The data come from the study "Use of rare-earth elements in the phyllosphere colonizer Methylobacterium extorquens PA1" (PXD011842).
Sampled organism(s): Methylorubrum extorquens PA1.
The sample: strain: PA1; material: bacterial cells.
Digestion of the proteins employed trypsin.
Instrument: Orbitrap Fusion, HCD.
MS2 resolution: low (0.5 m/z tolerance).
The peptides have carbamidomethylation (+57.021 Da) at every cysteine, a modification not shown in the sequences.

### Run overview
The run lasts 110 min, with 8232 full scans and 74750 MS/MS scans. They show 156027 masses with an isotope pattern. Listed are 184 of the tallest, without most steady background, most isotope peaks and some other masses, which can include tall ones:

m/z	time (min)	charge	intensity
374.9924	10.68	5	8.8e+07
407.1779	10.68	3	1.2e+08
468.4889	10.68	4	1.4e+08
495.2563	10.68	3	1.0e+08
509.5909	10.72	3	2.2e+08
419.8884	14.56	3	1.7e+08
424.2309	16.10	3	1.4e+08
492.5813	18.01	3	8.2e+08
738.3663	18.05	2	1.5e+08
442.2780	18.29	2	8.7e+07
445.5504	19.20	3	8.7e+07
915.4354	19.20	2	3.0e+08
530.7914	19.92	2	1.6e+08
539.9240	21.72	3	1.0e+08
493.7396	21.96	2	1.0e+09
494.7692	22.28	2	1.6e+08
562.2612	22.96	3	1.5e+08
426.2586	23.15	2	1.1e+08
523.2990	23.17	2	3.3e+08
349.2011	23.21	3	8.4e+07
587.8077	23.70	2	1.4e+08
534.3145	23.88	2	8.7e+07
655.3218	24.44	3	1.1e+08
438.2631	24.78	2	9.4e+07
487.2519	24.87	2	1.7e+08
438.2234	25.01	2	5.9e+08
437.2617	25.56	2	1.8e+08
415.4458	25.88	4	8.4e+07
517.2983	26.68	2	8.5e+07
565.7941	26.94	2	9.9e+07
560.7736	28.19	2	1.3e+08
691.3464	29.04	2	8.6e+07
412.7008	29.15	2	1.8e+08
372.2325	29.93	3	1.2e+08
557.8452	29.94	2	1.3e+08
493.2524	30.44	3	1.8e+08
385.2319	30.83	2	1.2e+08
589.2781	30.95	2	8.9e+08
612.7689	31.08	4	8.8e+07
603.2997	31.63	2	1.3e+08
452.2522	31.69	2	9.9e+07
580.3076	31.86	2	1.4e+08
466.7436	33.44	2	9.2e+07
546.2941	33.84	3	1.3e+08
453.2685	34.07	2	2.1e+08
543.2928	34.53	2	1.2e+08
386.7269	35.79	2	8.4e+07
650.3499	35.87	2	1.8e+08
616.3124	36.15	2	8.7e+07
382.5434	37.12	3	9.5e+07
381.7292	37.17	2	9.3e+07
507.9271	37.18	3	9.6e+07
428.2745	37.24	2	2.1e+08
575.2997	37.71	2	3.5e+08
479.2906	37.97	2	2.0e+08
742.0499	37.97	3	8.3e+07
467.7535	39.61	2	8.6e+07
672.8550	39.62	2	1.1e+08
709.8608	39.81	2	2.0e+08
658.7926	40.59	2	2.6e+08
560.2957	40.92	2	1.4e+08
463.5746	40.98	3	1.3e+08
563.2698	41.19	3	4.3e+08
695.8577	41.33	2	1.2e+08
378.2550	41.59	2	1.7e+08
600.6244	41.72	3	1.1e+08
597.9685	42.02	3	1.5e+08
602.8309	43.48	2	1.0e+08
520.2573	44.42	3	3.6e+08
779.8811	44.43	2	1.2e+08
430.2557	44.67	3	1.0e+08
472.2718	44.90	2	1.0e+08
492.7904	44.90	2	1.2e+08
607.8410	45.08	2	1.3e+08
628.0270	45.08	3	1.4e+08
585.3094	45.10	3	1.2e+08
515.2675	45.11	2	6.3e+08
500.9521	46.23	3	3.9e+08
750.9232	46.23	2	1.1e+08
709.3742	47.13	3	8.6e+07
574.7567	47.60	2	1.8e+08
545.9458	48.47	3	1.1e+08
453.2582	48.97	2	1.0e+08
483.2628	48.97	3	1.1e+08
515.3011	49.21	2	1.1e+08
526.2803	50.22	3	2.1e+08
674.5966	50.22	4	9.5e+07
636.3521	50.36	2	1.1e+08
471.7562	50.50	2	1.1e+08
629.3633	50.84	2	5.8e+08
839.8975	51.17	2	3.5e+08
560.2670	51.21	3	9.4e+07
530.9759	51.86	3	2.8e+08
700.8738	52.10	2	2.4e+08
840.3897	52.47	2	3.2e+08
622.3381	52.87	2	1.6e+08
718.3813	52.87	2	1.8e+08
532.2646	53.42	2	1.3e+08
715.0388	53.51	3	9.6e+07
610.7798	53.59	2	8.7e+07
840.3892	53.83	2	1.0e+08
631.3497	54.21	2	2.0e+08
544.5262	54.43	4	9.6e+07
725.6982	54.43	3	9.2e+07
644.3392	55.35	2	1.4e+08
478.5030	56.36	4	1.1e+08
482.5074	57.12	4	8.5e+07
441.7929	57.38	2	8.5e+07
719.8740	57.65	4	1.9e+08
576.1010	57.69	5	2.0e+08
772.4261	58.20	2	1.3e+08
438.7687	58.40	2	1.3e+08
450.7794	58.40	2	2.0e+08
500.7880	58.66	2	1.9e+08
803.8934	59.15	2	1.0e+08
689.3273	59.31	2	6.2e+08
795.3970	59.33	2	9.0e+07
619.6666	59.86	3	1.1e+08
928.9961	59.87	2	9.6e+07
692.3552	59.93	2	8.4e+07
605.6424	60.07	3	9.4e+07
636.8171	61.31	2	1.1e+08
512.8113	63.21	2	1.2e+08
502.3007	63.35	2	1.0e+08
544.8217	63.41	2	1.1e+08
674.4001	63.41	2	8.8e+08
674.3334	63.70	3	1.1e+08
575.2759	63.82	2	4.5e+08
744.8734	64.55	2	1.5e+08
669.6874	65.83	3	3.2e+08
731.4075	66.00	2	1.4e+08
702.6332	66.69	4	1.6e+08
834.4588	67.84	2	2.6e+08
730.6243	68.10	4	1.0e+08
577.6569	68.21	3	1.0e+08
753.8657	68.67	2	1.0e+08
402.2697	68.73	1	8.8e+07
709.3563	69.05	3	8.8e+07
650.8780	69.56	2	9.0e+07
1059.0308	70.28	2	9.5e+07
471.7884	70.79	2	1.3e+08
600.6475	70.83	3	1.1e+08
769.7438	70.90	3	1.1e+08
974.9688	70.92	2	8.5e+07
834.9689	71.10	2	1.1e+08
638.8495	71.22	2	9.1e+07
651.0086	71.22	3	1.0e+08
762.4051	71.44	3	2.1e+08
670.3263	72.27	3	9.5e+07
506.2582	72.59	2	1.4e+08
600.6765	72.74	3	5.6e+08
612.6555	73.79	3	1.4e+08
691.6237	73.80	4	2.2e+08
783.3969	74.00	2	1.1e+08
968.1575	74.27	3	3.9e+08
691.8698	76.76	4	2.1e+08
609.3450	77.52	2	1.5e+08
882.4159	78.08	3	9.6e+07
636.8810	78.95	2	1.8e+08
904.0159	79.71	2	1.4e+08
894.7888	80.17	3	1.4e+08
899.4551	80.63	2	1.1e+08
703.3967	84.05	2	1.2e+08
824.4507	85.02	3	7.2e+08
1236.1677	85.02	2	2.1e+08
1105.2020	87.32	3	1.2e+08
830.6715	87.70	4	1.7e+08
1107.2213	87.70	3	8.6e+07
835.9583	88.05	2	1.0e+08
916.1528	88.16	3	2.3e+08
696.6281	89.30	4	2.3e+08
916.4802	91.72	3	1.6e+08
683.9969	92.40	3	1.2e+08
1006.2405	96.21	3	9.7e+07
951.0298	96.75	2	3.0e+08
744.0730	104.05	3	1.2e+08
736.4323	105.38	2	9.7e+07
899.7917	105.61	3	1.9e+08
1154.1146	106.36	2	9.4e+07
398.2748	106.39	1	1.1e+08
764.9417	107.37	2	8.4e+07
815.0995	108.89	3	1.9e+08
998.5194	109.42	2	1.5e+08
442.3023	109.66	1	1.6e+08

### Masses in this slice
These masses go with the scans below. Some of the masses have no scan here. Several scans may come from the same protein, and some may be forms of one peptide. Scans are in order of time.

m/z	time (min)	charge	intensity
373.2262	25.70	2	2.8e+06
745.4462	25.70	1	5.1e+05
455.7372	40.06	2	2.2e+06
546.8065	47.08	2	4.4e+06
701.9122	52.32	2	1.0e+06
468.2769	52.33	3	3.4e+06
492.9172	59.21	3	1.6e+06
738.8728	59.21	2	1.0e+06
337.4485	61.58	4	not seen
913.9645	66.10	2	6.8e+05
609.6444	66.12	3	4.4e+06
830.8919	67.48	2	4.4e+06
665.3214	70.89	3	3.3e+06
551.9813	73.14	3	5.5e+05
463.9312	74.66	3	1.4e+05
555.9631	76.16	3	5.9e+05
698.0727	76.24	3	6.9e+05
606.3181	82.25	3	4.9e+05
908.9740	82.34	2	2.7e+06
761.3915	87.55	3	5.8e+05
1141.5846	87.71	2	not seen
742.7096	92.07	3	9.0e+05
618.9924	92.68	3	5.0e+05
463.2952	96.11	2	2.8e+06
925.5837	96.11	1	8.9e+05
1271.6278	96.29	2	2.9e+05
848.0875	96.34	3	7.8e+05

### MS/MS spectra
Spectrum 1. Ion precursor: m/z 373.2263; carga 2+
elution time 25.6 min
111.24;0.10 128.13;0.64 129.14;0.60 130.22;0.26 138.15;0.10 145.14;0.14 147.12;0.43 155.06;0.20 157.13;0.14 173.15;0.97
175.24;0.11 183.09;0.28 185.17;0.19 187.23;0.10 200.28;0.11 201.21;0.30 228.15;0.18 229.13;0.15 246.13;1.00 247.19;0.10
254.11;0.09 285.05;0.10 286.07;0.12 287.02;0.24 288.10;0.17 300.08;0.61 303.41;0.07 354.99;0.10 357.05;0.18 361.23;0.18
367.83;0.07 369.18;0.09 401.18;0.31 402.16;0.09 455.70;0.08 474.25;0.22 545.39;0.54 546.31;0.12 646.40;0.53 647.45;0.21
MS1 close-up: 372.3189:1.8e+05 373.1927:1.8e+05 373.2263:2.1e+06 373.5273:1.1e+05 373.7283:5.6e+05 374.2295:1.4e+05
Call: VTALDVK
Confidence in the match: 98%
Source protein: Co-chaperonin GroES (groES, A0AAX3WAG7, Methylorubrum extorquens)
Annotated peaks: y1 at 147.12, a2 at 173.15, b2-H2O at 183.09, b2 at 201.21, y2-H2O at 228.15, y2 at 246.13, b3-H2O at 254.11, y3 at 361.23, y4 at 474.25, y5 at 545.39, y5 M+1 at 546.31, y6 at 646.40, y6 M+1 at 647.45

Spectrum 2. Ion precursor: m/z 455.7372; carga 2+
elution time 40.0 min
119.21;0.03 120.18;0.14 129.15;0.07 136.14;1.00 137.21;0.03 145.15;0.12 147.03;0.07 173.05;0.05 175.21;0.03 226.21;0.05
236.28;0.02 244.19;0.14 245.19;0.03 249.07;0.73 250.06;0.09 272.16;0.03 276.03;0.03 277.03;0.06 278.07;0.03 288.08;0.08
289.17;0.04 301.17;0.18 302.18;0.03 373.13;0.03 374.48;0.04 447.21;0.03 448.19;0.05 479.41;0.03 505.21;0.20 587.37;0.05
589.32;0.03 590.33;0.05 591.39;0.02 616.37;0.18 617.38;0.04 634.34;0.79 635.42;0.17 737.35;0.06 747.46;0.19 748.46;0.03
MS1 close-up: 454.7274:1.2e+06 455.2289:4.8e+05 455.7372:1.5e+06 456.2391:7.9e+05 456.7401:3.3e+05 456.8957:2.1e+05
Call: YIEGFGPK
Confidence in the match: 99%
Source protein: Acetylornithine aminotransferase (argD, A0A2N9AL58, Methylorubrum extorquens)
Annotated peaks: F immonium at 120.18, y1-H2O at 129.15, y1 at 147.03, y2-H2O at 226.21, y2 at 244.19, a2 at 249.07, b2 at 277.03, y3 at 301.17, y4 at 448.19, y5 at 505.21, y6 at 634.34, y6 M+1 at 635.42, y7 at 747.46, y7 M+1 at 748.46

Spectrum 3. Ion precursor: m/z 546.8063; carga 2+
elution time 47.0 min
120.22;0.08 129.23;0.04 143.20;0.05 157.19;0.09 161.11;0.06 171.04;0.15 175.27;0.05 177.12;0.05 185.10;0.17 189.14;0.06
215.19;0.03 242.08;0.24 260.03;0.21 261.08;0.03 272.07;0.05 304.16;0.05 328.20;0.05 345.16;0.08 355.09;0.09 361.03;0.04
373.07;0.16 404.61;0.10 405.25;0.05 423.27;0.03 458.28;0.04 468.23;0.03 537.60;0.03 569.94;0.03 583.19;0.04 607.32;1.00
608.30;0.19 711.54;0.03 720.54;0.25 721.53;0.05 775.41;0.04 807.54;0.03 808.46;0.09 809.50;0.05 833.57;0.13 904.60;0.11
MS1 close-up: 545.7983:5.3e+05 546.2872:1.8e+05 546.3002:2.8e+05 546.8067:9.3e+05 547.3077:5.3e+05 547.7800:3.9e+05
Call: TSALLPTYAR
Confidence in the match: 99%
Source protein: Acetylornithine aminotransferase (argD, A0A2N9AL58, Methylorubrum extorquens)
Annotated peaks: y1-H2O at 157.19, a2 at 161.11, b2-H2O at 171.04, y1 at 175.27, b2 at 189.14, b3-H2O at 242.08, b3 at 260.03, y5++ at 304.16, a4 at 345.16, b4-H2O at 355.09, y6++ at 361.03, b4 at 373.07, a5 at 458.28, b5-H2O at 468.23, y5 at 607.32, y5 M+1 at 608.30, y6 at 720.54, y6 M+1 at 721.53, y7 at 833.57, y8 at 904.60

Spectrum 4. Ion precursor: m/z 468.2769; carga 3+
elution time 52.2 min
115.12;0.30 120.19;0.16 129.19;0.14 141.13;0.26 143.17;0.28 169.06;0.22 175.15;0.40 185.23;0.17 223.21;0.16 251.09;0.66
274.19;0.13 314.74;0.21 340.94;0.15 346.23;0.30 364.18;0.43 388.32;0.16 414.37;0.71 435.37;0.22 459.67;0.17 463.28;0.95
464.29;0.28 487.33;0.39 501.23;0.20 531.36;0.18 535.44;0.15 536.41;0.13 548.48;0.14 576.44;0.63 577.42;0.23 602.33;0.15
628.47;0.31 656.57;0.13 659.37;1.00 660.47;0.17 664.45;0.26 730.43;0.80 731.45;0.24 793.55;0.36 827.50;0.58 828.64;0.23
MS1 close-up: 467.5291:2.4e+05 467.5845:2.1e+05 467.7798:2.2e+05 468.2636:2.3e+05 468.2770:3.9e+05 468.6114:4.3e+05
Call: HLLVIPAGDNVVR
Confidence in the match: 99%
Source protein: Acetylornithine aminotransferase (argD, A0A2N9AL58, Methylorubrum extorquens)
Annotated peaks: y1 at 175.15, a2 at 223.21, b2 at 251.09, y2 at 274.19, b3-H2O at 346.23, b3 at 364.18, y8++ at 414.37, a4 at 435.37, b4 at 463.28, b4 M+1 at 464.29, y4 at 487.33, b5 at 576.44, b5 M+1 at 577.42, y5 at 602.33, y6 at 659.37, y6 M+1 at 660.47, y7 at 730.43, y7 M+1 at 731.45, y8 at 827.50, y8 M+1 at 828.64

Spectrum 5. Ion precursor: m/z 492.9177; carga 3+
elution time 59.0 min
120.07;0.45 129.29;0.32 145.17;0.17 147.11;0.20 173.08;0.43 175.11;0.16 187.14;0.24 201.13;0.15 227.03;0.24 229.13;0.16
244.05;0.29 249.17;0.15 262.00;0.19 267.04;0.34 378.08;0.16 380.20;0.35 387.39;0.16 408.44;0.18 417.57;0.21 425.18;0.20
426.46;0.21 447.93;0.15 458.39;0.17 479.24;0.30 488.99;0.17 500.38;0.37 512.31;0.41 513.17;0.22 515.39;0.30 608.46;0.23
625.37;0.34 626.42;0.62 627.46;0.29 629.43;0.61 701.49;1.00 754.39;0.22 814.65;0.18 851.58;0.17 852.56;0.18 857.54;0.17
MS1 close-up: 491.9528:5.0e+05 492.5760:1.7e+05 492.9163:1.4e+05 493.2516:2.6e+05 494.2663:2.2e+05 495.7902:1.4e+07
Call: EHLVFPEISYDK
Confidence in the match: 99%
Source protein: Large ribosomal subunit protein uL5 (rplE, A0A1S1P4W9, Methylorubrum extorquens)
Annotated peaks: F immonium at 120.07, y1 at 147.11, y2-H2O at 244.05, b2-H2O at 249.17, y2 at 262.00, b2 at 267.04, y6++ at 378.08, b3 at 380.20, y3 at 425.18, y7++ at 426.46, b4 at 479.24, y4 at 512.31, b10++ at 608.46, y5 at 625.37, b5 at 626.42, b5 M+1 at 627.46, y6 at 754.39, b7 at 852.56

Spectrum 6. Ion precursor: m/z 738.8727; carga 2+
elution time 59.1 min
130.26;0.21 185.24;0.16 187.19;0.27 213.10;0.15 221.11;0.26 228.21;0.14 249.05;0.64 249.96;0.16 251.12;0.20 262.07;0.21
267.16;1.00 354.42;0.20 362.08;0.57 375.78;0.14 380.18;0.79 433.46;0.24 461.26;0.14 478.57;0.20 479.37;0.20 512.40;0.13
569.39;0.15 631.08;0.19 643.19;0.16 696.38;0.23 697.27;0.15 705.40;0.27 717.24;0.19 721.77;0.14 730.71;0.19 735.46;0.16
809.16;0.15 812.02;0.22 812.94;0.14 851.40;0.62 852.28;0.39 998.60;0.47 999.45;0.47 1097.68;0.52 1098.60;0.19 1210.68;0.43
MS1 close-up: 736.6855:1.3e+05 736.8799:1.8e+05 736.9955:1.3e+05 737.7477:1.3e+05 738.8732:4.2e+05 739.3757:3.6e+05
The same neutral mass as scan 5, in a different charge state and at about the same time. The peaks in common include scan 5's b2, b3, b4, y2 and y4.
Call: EHLVFPEISYDK
Confidence in the match: 99%
Source protein: Large ribosomal subunit protein uL5 (rplE, A0A1S1P4W9, Methylorubrum extorquens)
Annotated peaks: y1-NH3 at 130.26, b2-H2O at 249.05, y2 at 262.07, b2 at 267.16, b3-H2O or b6++ at 362.08, b3 at 380.18, b4-H2O at 461.26, b4 at 479.37, y4 at 512.40, b6-H2O at 705.40, precursor-NH3++ at 730.71, y7 at 851.40, y7 M+1 at 852.28, y8 at 998.60, y9 at 1097.68, y9 M+1 at 1098.60, y10 at 1210.68

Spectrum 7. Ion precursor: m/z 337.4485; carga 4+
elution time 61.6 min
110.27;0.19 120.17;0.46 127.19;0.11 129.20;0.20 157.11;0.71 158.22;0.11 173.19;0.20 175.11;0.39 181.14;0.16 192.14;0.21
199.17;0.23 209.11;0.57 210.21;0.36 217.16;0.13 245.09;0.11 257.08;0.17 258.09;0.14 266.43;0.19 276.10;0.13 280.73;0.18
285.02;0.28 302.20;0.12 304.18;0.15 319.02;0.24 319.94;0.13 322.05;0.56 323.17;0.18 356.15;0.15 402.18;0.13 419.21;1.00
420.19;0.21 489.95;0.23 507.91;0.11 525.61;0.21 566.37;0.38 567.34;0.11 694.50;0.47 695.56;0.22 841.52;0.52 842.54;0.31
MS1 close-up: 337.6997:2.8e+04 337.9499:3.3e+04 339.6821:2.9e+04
Call: ALLAHFKFPFR
Confidence in the match: 99%
Source protein: Large ribosomal subunit protein uL5 (rplE, A0A1S1P4W9, Methylorubrum extorquens)
Annotated peaks: F immonium at 120.17, a2 or y1-H2O at 157.11, y1 at 175.11, y2-H2O at 304.18, y2 at 322.05, y3-NH3 at 402.18, y3 at 419.21, y3 M+1 at 420.19, y7++ at 489.95, y8++ at 525.61, y4 at 566.37, y4 M+1 at 567.34, y5 at 694.50, y5 M+1 at 695.56, y6 at 841.52, y6 M+1 at 842.54

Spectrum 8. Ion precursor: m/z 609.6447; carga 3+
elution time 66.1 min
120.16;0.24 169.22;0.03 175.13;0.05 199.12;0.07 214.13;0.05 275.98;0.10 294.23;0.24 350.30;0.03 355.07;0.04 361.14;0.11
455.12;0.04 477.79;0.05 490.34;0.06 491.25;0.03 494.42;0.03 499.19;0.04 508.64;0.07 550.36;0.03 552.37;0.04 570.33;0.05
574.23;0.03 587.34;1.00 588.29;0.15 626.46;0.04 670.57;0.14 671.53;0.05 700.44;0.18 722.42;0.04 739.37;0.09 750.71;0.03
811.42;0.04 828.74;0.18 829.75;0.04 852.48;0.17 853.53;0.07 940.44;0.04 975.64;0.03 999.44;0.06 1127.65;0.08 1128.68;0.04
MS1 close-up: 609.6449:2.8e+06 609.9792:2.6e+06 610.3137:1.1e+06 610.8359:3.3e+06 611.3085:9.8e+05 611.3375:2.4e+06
Call: LWHTSNLFQIPEGER
Confidence in the match: 99%
Source protein: Acetylornithine aminotransferase (argD, A0A2N9AL58, Methylorubrum extorquens)
Annotated peaks: F immonium at 120.16, y1 at 175.13, y5++ at 294.23, y3 at 361.14, y4 at 490.34, y5-NH3 at 570.33, y5 at 587.34, y5 M+1 at 588.29, y6 at 700.44, b6-NH3 at 722.42, b6 at 739.37, y7-NH3 at 811.42, b7 at 852.48, b7 M+1 at 853.53, y8 at 975.64, b8 at 999.44, b9 at 1127.65, b9 M+1 at 1128.68

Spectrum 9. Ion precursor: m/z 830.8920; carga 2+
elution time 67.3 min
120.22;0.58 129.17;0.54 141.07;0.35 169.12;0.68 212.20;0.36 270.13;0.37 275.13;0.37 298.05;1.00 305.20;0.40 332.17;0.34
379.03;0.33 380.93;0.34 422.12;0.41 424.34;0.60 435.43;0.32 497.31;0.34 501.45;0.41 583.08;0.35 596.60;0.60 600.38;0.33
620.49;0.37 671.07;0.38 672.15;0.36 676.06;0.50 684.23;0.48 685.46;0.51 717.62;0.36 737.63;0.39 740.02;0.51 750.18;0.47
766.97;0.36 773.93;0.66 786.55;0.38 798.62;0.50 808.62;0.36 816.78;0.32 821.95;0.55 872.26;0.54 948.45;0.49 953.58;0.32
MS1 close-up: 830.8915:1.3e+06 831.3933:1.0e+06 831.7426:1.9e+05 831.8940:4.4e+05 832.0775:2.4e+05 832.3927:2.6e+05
Call: unassigned

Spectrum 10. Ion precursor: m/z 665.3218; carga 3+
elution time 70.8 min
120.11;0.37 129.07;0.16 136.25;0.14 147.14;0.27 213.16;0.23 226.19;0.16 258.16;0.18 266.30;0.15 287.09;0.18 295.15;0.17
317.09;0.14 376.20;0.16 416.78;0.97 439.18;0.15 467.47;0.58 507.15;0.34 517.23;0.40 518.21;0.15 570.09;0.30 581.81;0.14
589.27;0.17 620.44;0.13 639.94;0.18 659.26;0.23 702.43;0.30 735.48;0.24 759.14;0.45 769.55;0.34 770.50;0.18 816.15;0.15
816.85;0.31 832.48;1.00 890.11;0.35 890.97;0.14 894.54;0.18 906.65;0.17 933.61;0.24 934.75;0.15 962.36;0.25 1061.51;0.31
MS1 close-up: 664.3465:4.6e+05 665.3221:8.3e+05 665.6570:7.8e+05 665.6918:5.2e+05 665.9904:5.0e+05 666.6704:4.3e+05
Call: FFAHEWSGVTPDIMSAAK
Confidence in the match: 99%
Source protein: Acetylornithine aminotransferase (argD, A0A2N9AL58, Methylorubrum extorquens)
Annotated peaks: F immonium at 120.11, y1-H2O at 129.07, y1 at 147.14, b2 at 295.15, b5++ at 317.09, y4 at 376.20, y8++ at 416.78, y9++ at 467.47, y5 at 507.15, y10++ at 517.23, b10++ at 581.81, y12++ at 589.27, y6 at 620.44, y7 at 735.48, y8 at 832.48, y9 at 933.61, y9 M+1 at 934.75, b8 at 962.36, b9 at 1061.51

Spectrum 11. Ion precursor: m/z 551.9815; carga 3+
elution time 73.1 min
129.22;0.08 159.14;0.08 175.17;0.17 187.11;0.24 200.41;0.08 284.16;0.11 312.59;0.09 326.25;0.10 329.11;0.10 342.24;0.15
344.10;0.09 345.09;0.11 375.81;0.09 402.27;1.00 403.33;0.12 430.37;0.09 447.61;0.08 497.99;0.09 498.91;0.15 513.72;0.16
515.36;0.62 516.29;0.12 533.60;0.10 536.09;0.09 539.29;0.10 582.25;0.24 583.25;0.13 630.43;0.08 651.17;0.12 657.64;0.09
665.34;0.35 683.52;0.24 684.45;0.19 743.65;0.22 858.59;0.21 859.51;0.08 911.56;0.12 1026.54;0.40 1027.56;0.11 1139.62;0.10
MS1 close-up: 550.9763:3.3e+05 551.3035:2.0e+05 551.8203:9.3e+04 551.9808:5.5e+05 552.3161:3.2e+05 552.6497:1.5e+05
Call: RPSAGLTLDDLIGVAR
Confidence in the match: 99%
Source protein: L-asparaginase (BK022_18130, A0A1S1P1M8, Methylorubrum extorquens)
Annotated peaks: a1 at 129.22, y1 at 175.17, b7++ at 342.24, y4 at 402.27, y4 M+1 at 403.33, b10++ at 513.72, y5 at 515.36, y5 M+1 at 516.29, b6 at 582.25, y13++ at 657.64, b7-H2O at 665.34, b7 at 683.52, y8 at 858.59, y8 M+1 at 859.51, b9 at 911.56, b10 at 1026.54, b10 M+1 at 1027.56, b11 at 1139.62

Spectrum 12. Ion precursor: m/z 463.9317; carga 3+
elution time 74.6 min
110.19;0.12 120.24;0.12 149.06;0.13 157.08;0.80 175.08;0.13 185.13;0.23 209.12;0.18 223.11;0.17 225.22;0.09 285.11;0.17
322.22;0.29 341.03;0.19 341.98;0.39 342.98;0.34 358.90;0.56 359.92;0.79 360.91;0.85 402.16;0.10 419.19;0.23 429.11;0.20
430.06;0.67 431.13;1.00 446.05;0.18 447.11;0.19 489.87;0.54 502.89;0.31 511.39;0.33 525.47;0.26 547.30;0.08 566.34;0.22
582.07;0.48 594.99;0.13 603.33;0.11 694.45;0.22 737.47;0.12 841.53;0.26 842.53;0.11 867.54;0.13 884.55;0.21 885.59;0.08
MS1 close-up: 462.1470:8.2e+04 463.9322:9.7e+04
Compared with scan 7, the neutral mass is about 43.01 Da heavier. Recurring here: that scan's y1, y2, y3, y4, y5, y6, y7++ and y8++.
Call: [Carbamyl]-ALLAHFKFPFR
Confidence in the match: 65%
Also possible: ALLAHFK[Carbamyl]FPFR (20%)
Localization is not certain.
Source protein: Large ribosomal subunit protein uL5 (rplE, A0A1S1P4W9, Methylorubrum extorquens)
Annotated peaks, assuming the first: H immonium at 110.19, F immonium at 120.24, y1-H2O at 157.08, y1 at 175.08, y2 at 322.22, y3-NH3 at 402.16, y3 at 419.19, y7++ at 489.87, y8++ at 525.47, y4 at 566.34, y9++ at 582.07, y5 at 694.45, y6 at 841.53, y6 M+1 at 842.53

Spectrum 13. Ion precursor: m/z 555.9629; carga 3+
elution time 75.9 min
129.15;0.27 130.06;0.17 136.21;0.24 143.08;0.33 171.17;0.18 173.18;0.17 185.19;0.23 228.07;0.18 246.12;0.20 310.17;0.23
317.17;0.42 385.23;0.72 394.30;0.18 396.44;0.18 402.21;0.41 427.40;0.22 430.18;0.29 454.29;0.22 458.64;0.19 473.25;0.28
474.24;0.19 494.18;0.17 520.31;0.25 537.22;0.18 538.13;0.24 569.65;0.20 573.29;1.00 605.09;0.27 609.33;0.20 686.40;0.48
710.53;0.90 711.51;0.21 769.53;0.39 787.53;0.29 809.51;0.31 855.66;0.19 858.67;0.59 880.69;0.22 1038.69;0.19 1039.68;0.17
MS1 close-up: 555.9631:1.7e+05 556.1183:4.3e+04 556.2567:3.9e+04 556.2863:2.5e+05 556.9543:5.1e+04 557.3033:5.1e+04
Call: GMGVLAVLNDEIHAAR
Confidence in the match: 80%
Source protein: L-asparaginase (BK022_18130, A0A1S1P1M8, Methylorubrum extorquens), if the peptide is right
Annotated peaks: b2-H2O at 171.17, y2 or b3 at 246.12, y3 at 317.17, a5 at 430.18, y4 at 454.29, y15+++ at 537.22, y10++ at 569.65, y11++ at 605.09, b14++ or y13++ at 710.53, b9 at 855.66, y9 at 1038.69

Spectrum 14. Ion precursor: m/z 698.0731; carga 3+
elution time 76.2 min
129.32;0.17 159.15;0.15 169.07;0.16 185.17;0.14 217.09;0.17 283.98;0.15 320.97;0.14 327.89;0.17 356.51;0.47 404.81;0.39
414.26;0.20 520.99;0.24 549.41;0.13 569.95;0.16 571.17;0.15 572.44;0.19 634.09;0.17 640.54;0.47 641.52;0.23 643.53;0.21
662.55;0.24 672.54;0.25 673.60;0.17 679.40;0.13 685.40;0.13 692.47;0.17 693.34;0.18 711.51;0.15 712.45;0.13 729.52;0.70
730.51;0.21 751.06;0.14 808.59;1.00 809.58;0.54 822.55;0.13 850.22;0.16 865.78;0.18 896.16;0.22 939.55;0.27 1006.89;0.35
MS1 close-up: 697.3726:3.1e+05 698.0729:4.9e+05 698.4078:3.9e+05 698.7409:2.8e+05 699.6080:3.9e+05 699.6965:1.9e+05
Call: RSLTLTGPLTDEPAPVALLK
Confidence in the match: 90%
Source protein: L-asparaginase (BK022_18130, A0A1S1P1M8, Methylorubrum extorquens)
Annotated peaks: y6++ at 320.97, y7++ at 356.51, y8++ at 404.81, b10++ at 520.99, y12++ or b12-H2O++ at 634.09, y6 at 640.54, y6 M+1 at 641.52, b6 at 672.54, precursor-H2O+++ at 692.47, b7 at 729.52, b7 M+1 at 730.51, y8 at 808.59, y8 M+1 at 809.58, b9 at 939.55

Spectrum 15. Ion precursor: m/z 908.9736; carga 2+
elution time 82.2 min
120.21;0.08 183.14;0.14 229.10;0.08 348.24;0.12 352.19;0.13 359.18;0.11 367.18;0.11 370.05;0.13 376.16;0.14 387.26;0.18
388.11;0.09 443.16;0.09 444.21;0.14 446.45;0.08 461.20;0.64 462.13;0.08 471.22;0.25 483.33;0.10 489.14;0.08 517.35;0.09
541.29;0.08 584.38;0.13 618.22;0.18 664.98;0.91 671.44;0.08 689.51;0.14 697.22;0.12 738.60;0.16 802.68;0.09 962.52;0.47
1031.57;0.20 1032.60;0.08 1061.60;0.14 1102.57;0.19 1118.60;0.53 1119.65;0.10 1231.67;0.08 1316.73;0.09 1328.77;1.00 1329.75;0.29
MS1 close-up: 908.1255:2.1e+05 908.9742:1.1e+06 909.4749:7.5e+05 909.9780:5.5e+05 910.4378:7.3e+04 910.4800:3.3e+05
Call: GIGGGFPLGVCLATAEAAR
Confidence in the match: 99%
Source protein: Acetylornithine aminotransferase (argD, A0A2N9AL58, Methylorubrum extorquens)
Annotated peaks: F immonium at 120.21, y2-NH3 at 229.10, y4 at 446.45, a6 at 461.20, b6-H2O at 471.22, b6 at 489.14, y5 at 517.35, y6 at 618.22, y13++ at 664.98, y7 at 689.51, y14++ at 738.60, y8 at 802.68, y9 at 962.52, y10 at 1061.60, y11 at 1118.60, y11 M+1 at 1119.65, y12 at 1231.67, y13 at 1328.77, y13 M+1 at 1329.75

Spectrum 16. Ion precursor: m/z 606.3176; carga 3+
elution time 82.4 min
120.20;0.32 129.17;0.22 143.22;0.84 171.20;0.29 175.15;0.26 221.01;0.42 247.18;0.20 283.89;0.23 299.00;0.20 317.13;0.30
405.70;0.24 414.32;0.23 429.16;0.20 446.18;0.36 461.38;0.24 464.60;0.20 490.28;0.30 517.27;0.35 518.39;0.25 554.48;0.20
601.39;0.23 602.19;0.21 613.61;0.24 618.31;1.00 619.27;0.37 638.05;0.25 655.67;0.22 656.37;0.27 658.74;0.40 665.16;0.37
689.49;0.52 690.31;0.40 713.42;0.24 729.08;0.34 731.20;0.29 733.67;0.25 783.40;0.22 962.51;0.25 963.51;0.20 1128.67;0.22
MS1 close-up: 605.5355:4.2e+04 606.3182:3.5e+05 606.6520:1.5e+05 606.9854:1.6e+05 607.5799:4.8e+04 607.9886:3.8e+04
Same neutral mass as scan 15, at another charge and at about the same time. Shared peaks include scan 15's y4, y5, y6, y7, y9 and y13++.
Call: GIGGGFPLGVCLATAEAAR
Confidence in the match: 99%
Source protein: Acetylornithine aminotransferase (argD, A0A2N9AL58, Methylorubrum extorquens)
Annotated peaks: F immonium at 120.20, a2 at 143.22, b2 at 171.20, y1 at 175.15, y3 at 317.13, y4-NH3 at 429.16, y4 at 446.18, y5 at 517.27, y6-NH3 at 601.39, y6 at 618.31, y6 M+1 at 619.27, y13++ at 665.16, y7 at 689.49, y9 at 962.51, b12 at 1128.67

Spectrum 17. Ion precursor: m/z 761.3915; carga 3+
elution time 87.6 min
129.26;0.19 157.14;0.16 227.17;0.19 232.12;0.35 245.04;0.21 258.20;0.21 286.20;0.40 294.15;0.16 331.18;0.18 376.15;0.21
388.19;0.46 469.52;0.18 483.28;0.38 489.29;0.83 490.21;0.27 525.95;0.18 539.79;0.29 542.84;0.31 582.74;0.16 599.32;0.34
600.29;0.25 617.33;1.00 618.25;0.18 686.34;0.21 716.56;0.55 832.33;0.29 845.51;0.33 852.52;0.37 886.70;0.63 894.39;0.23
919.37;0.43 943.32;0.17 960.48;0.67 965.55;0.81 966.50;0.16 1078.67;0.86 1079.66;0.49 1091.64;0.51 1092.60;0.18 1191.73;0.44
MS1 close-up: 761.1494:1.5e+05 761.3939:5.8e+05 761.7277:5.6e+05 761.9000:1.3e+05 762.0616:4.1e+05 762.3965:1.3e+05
Call: ALCEAHGLLLIMDEVQTGVGR
Confidence in the match: 99%
Source protein: Acetylornithine aminotransferase (argD, A0A2N9AL58, Methylorubrum extorquens)
Annotated peaks: a2 or y1-H2O at 157.14, y2 at 232.12, y3 at 331.18, y4 at 388.19, b9++ at 483.28, y5 at 489.29, y5 M+1 at 490.21, b10++ at 539.79, y6 at 617.33, y6 M+1 at 618.25, y7 at 716.56, y8 at 845.51, b8 at 852.52, y9 at 960.48, b9 at 965.55, b9 M+1 at 966.50, b10 at 1078.67, b10 M+1 at 1079.66, y10 at 1091.64, y10 M+1 at 1092.60, b11 at 1191.73

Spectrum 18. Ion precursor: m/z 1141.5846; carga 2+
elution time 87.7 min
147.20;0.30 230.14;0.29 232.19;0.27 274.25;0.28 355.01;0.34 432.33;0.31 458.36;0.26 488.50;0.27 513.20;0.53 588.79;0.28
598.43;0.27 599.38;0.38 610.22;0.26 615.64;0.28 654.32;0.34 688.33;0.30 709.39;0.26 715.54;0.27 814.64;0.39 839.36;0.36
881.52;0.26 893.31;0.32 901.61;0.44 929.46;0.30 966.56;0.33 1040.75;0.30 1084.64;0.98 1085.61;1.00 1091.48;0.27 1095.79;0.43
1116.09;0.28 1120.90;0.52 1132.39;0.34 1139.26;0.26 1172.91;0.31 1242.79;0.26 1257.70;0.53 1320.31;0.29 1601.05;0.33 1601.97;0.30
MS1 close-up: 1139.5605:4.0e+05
Call: ALCEAHGLLLIMDEVQTGVGR
Confidence in the match: 55%
Also possible: TALVMVGEGGTVSRLTYGQADR via the M+1 peak (10%)
The fragments do not clearly separate these candidates.
Source protein: Acetylornithine aminotransferase (argD, A0A2N9AL58, Methylorubrum extorquens), if the peptide is right
Annotated peaks, assuming the first: y2 at 232.19, y6-H2O at 599.38, a6 at 654.32, y19-H2O++ at 1040.75, y10 at 1091.48, precursor-H2O++ at 1132.39, y15 at 1601.05, y15 M+1 at 1601.97

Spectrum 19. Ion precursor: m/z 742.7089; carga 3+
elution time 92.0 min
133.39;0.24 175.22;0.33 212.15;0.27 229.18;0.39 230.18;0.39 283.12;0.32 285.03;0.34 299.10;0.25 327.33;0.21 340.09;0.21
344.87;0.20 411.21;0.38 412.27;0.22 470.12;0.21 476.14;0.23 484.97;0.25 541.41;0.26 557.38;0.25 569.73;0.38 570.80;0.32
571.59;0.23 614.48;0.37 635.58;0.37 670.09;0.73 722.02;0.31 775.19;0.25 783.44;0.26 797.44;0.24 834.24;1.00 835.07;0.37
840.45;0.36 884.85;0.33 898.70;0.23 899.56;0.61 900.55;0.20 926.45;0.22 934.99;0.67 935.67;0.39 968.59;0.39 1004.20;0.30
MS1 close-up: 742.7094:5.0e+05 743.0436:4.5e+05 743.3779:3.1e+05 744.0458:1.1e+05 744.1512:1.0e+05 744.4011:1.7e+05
Call: GATQAMTNLAEGIQGLVQHMR
Confidence in the match: 99%
Source protein: MotA/TolQ/ExbB proton channel family protein (KEC54_13260, A0AAX3WLF4, Methylorubrum extorquens)
Annotated peaks: y1 at 175.22, b3-H2O at 212.15, b4-H2O at 340.09, b5-H2O at 411.21, y8++ or y13+++ at 484.97, y9++ at 541.41, y10++ at 569.73, y12++ at 670.09, b8 or y14-NH3++ at 775.19, y6 at 783.44, y15++ at 834.24, y7 at 840.45, y16++ at 899.56, y17-NH3++ or y17-H2O++ at 926.45, y17++ at 934.99, y8 at 968.59

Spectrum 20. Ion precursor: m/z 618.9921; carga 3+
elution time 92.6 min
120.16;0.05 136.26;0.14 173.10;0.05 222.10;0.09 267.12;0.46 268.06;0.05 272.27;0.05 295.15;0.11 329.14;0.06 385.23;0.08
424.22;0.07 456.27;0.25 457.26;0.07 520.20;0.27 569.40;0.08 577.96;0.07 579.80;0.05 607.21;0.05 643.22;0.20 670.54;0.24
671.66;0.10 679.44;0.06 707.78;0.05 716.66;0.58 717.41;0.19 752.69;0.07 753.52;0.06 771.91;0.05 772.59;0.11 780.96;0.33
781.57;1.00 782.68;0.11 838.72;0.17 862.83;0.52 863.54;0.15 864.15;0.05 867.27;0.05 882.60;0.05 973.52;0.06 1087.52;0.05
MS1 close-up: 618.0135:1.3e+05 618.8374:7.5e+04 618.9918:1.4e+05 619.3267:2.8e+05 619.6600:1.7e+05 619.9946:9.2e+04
Call: MYEFMDRLVTIALPR
Confidence in the match: 99%
Source protein: Large ribosomal subunit protein uL5 (rplE, A0A1S1P4W9, Methylorubrum extorquens)
Annotated peaks: F immonium at 120.16, Y immonium at 136.26, a2 at 267.12, y2 at 272.27, b2 at 295.15, y3 or y7++ at 385.23, b3 at 424.22, y4 at 456.27, y4 M+1 at 457.26, y9++ at 520.20, y5 at 569.40, y11++ at 643.22, y6 at 670.54, y6 M+1 at 671.66, y12++ at 716.66, y13-H2O++ at 771.91, y13++ at 780.96, y14++ at 862.83, y8 at 882.60, b7 at 973.52

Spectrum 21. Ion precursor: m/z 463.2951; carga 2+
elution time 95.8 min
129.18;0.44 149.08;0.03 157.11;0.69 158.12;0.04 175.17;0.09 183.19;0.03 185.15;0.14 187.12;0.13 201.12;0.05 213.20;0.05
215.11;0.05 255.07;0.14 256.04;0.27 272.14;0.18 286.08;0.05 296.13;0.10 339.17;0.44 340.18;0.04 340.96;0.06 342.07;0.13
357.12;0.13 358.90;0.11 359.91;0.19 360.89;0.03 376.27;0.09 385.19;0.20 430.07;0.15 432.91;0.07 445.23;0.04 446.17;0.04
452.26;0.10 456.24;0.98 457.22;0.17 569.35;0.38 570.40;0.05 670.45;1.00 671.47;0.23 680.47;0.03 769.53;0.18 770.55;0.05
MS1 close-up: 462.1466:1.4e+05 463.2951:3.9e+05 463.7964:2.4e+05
Relative to scan 20, this peptide measures about 929.38 Da lighter. The peaks in common include that scan's y2, y4, y5 and y6.
Call: [Carbamyl]-LVTIALPR
Confidence in the match: 85%
Source protein: Large ribosomal subunit protein uL5 (rplE, A0A1S1P4W9, Methylorubrum extorquens)
Annotated peaks: a1 at 129.18, b1 at 157.11, y1 at 175.17, y2-NH3 at 255.07, b2 at 256.04, y2 at 272.14, b3-H2O at 339.17, b3 at 357.12, y3 at 385.19, b4-H2O at 452.26, y4 at 456.24, y4 M+1 at 457.22, y5 at 569.35, y5 M+1 at 570.40, y6 at 670.45, y6 M+1 at 671.47, y7 at 769.53, y7 M+1 at 770.55

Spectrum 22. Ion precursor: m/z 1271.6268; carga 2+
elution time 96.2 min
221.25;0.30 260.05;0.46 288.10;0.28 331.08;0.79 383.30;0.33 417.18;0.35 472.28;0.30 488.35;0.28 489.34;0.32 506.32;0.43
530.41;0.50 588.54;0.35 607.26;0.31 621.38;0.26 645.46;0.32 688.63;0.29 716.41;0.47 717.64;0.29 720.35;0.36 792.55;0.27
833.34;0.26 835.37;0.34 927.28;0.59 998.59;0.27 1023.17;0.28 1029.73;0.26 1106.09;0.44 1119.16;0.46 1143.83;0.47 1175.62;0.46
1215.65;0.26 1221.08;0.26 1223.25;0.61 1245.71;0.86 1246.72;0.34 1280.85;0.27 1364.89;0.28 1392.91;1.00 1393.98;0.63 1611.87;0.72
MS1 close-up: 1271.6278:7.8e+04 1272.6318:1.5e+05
Call: LVDATFADVAFFANSGAEANEAAIK
Confidence in the match: 90%
Source protein: Acetylornithine aminotransferase (argD, A0A2N9AL58, Methylorubrum extorquens)
Annotated peaks: y2 at 260.05, y3 at 331.08, a5 at 472.28, y6 at 645.46, y7 at 716.41, b8 at 833.34, y13 at 1245.71, y13 M+1 at 1246.72, y14 at 1392.91, y14 M+1 at 1393.98

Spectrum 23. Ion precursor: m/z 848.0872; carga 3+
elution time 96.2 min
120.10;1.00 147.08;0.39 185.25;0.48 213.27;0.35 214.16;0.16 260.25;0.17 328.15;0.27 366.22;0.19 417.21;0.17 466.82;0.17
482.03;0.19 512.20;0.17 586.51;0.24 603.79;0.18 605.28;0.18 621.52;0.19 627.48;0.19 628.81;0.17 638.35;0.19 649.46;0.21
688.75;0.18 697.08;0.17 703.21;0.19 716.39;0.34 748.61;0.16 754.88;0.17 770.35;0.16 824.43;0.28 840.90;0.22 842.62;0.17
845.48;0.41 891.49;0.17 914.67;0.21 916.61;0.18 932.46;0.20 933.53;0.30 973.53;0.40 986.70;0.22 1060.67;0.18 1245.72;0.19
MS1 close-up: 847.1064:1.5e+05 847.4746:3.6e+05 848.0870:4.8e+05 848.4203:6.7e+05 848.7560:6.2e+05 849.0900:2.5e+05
Same neutral mass as scan 22, in a different charge state and at about the same time. Shared peaks include scan 22's y2, y7 and y13.
Call: LVDATFADVAFFANSGAEANEAAIK
Confidence in the match: 99%
Source protein: Acetylornithine aminotransferase (argD, A0A2N9AL58, Methylorubrum extorquens)
Annotated peaks: F immonium at 120.10, y1 at 147.08, a2 at 185.25, b2 at 213.27, y2 at 260.25, b3 at 328.15, b9++ at 466.82, y6-H2O at 627.48, b12++ at 649.46, y14++ at 697.08, y7 at 716.39, y15++ at 770.35, y8 at 845.48, y9 at 916.61, b9 at 932.46, y10 at 973.53, y11 at 1060.67, y13 at 1245.72

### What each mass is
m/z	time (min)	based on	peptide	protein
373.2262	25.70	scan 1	VTALDVK	groES
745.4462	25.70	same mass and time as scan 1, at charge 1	VTALDVK	groES
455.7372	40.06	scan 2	YIEGFGPK	argD
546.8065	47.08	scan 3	TSALLPTYAR	argD
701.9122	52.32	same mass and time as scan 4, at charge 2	HLLVIPAGDNVVR	argD
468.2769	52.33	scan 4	HLLVIPAGDNVVR	argD
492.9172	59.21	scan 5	EHLVFPEISYDK	rplE
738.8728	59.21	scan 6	EHLVFPEISYDK	rplE
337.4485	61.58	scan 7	ALLAHFKFPFR	rplE
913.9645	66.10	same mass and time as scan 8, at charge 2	LWHTSNLFQIPEGER	argD
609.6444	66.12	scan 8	LWHTSNLFQIPEGER	argD
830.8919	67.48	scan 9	unassigned	-
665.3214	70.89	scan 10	FFAHEWSGVTPDIMSAAK	argD
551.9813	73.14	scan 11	RPSAGLTLDDLIGVAR	L-asparaginase (A0A1S1P1M8)
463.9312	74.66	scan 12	[Carbamyl]-ALLAHFKFPFR (site uncertain)	rplE
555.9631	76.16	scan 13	GMGVLAVLNDEIHAAR (uncertain)	L-asparaginase (A0A1S1P1M8), if the peptide is right
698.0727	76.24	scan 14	RSLTLTGPLTDEPAPVALLK	L-asparaginase (A0A1S1P1M8)
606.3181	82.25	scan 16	GIGGGFPLGVCLATAEAAR	argD
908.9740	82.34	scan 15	GIGGGFPLGVCLATAEAAR	argD
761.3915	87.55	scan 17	ALCEAHGLLLIMDEVQTGVGR	argD
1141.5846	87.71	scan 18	ALCEAHGLLLIMDEVQTGVGR (uncertain)	argD, if the peptide is right
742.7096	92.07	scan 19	GATQAMTNLAEGIQGLVQHMR	MotA/TolQ/ExbB proton channel family protein (A0AAX3WLF4)
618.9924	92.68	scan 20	MYEFMDRLVTIALPR	rplE
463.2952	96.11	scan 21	[Carbamyl]-LVTIALPR	rplE
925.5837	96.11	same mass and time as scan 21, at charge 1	[Carbamyl]-LVTIALPR	rplE
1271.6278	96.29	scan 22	LVDATFADVAFFANSGAEANEAAIK	argD
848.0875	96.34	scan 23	LVDATFADVAFFANSGAEANEAAIK	argD

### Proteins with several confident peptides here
- Scans 2, 3, 4, 8, 10, 15, 16, 17, 22 and 23: 8 peptides of Acetylornithine aminotransferase (argD, A0A2N9AL58, Methylorubrum extorquens). These scans cover residues 2-11, 62-76, 81-105, 145-152, 202-222, 226-262 and 350-362 of its 396 residues. Scan 18 may belong here too.
- Scans 5, 6, 7, 12, 20 and 21: 4 peptides of Large ribosomal subunit protein uL5 (rplE, A0A1S1P4W9, Methylorubrum extorquens). These scans cover residues 105-119, 143-154 and 177-187 of its 188 residues.
- Scans 11 and 14: 2 peptides of L-asparaginase (BK022_18130, A0A1S1P1M8, Methylorubrum extorquens). These scans cover residues 55-70 and 195-214 of its 327 residues. Scan 13 may belong here too.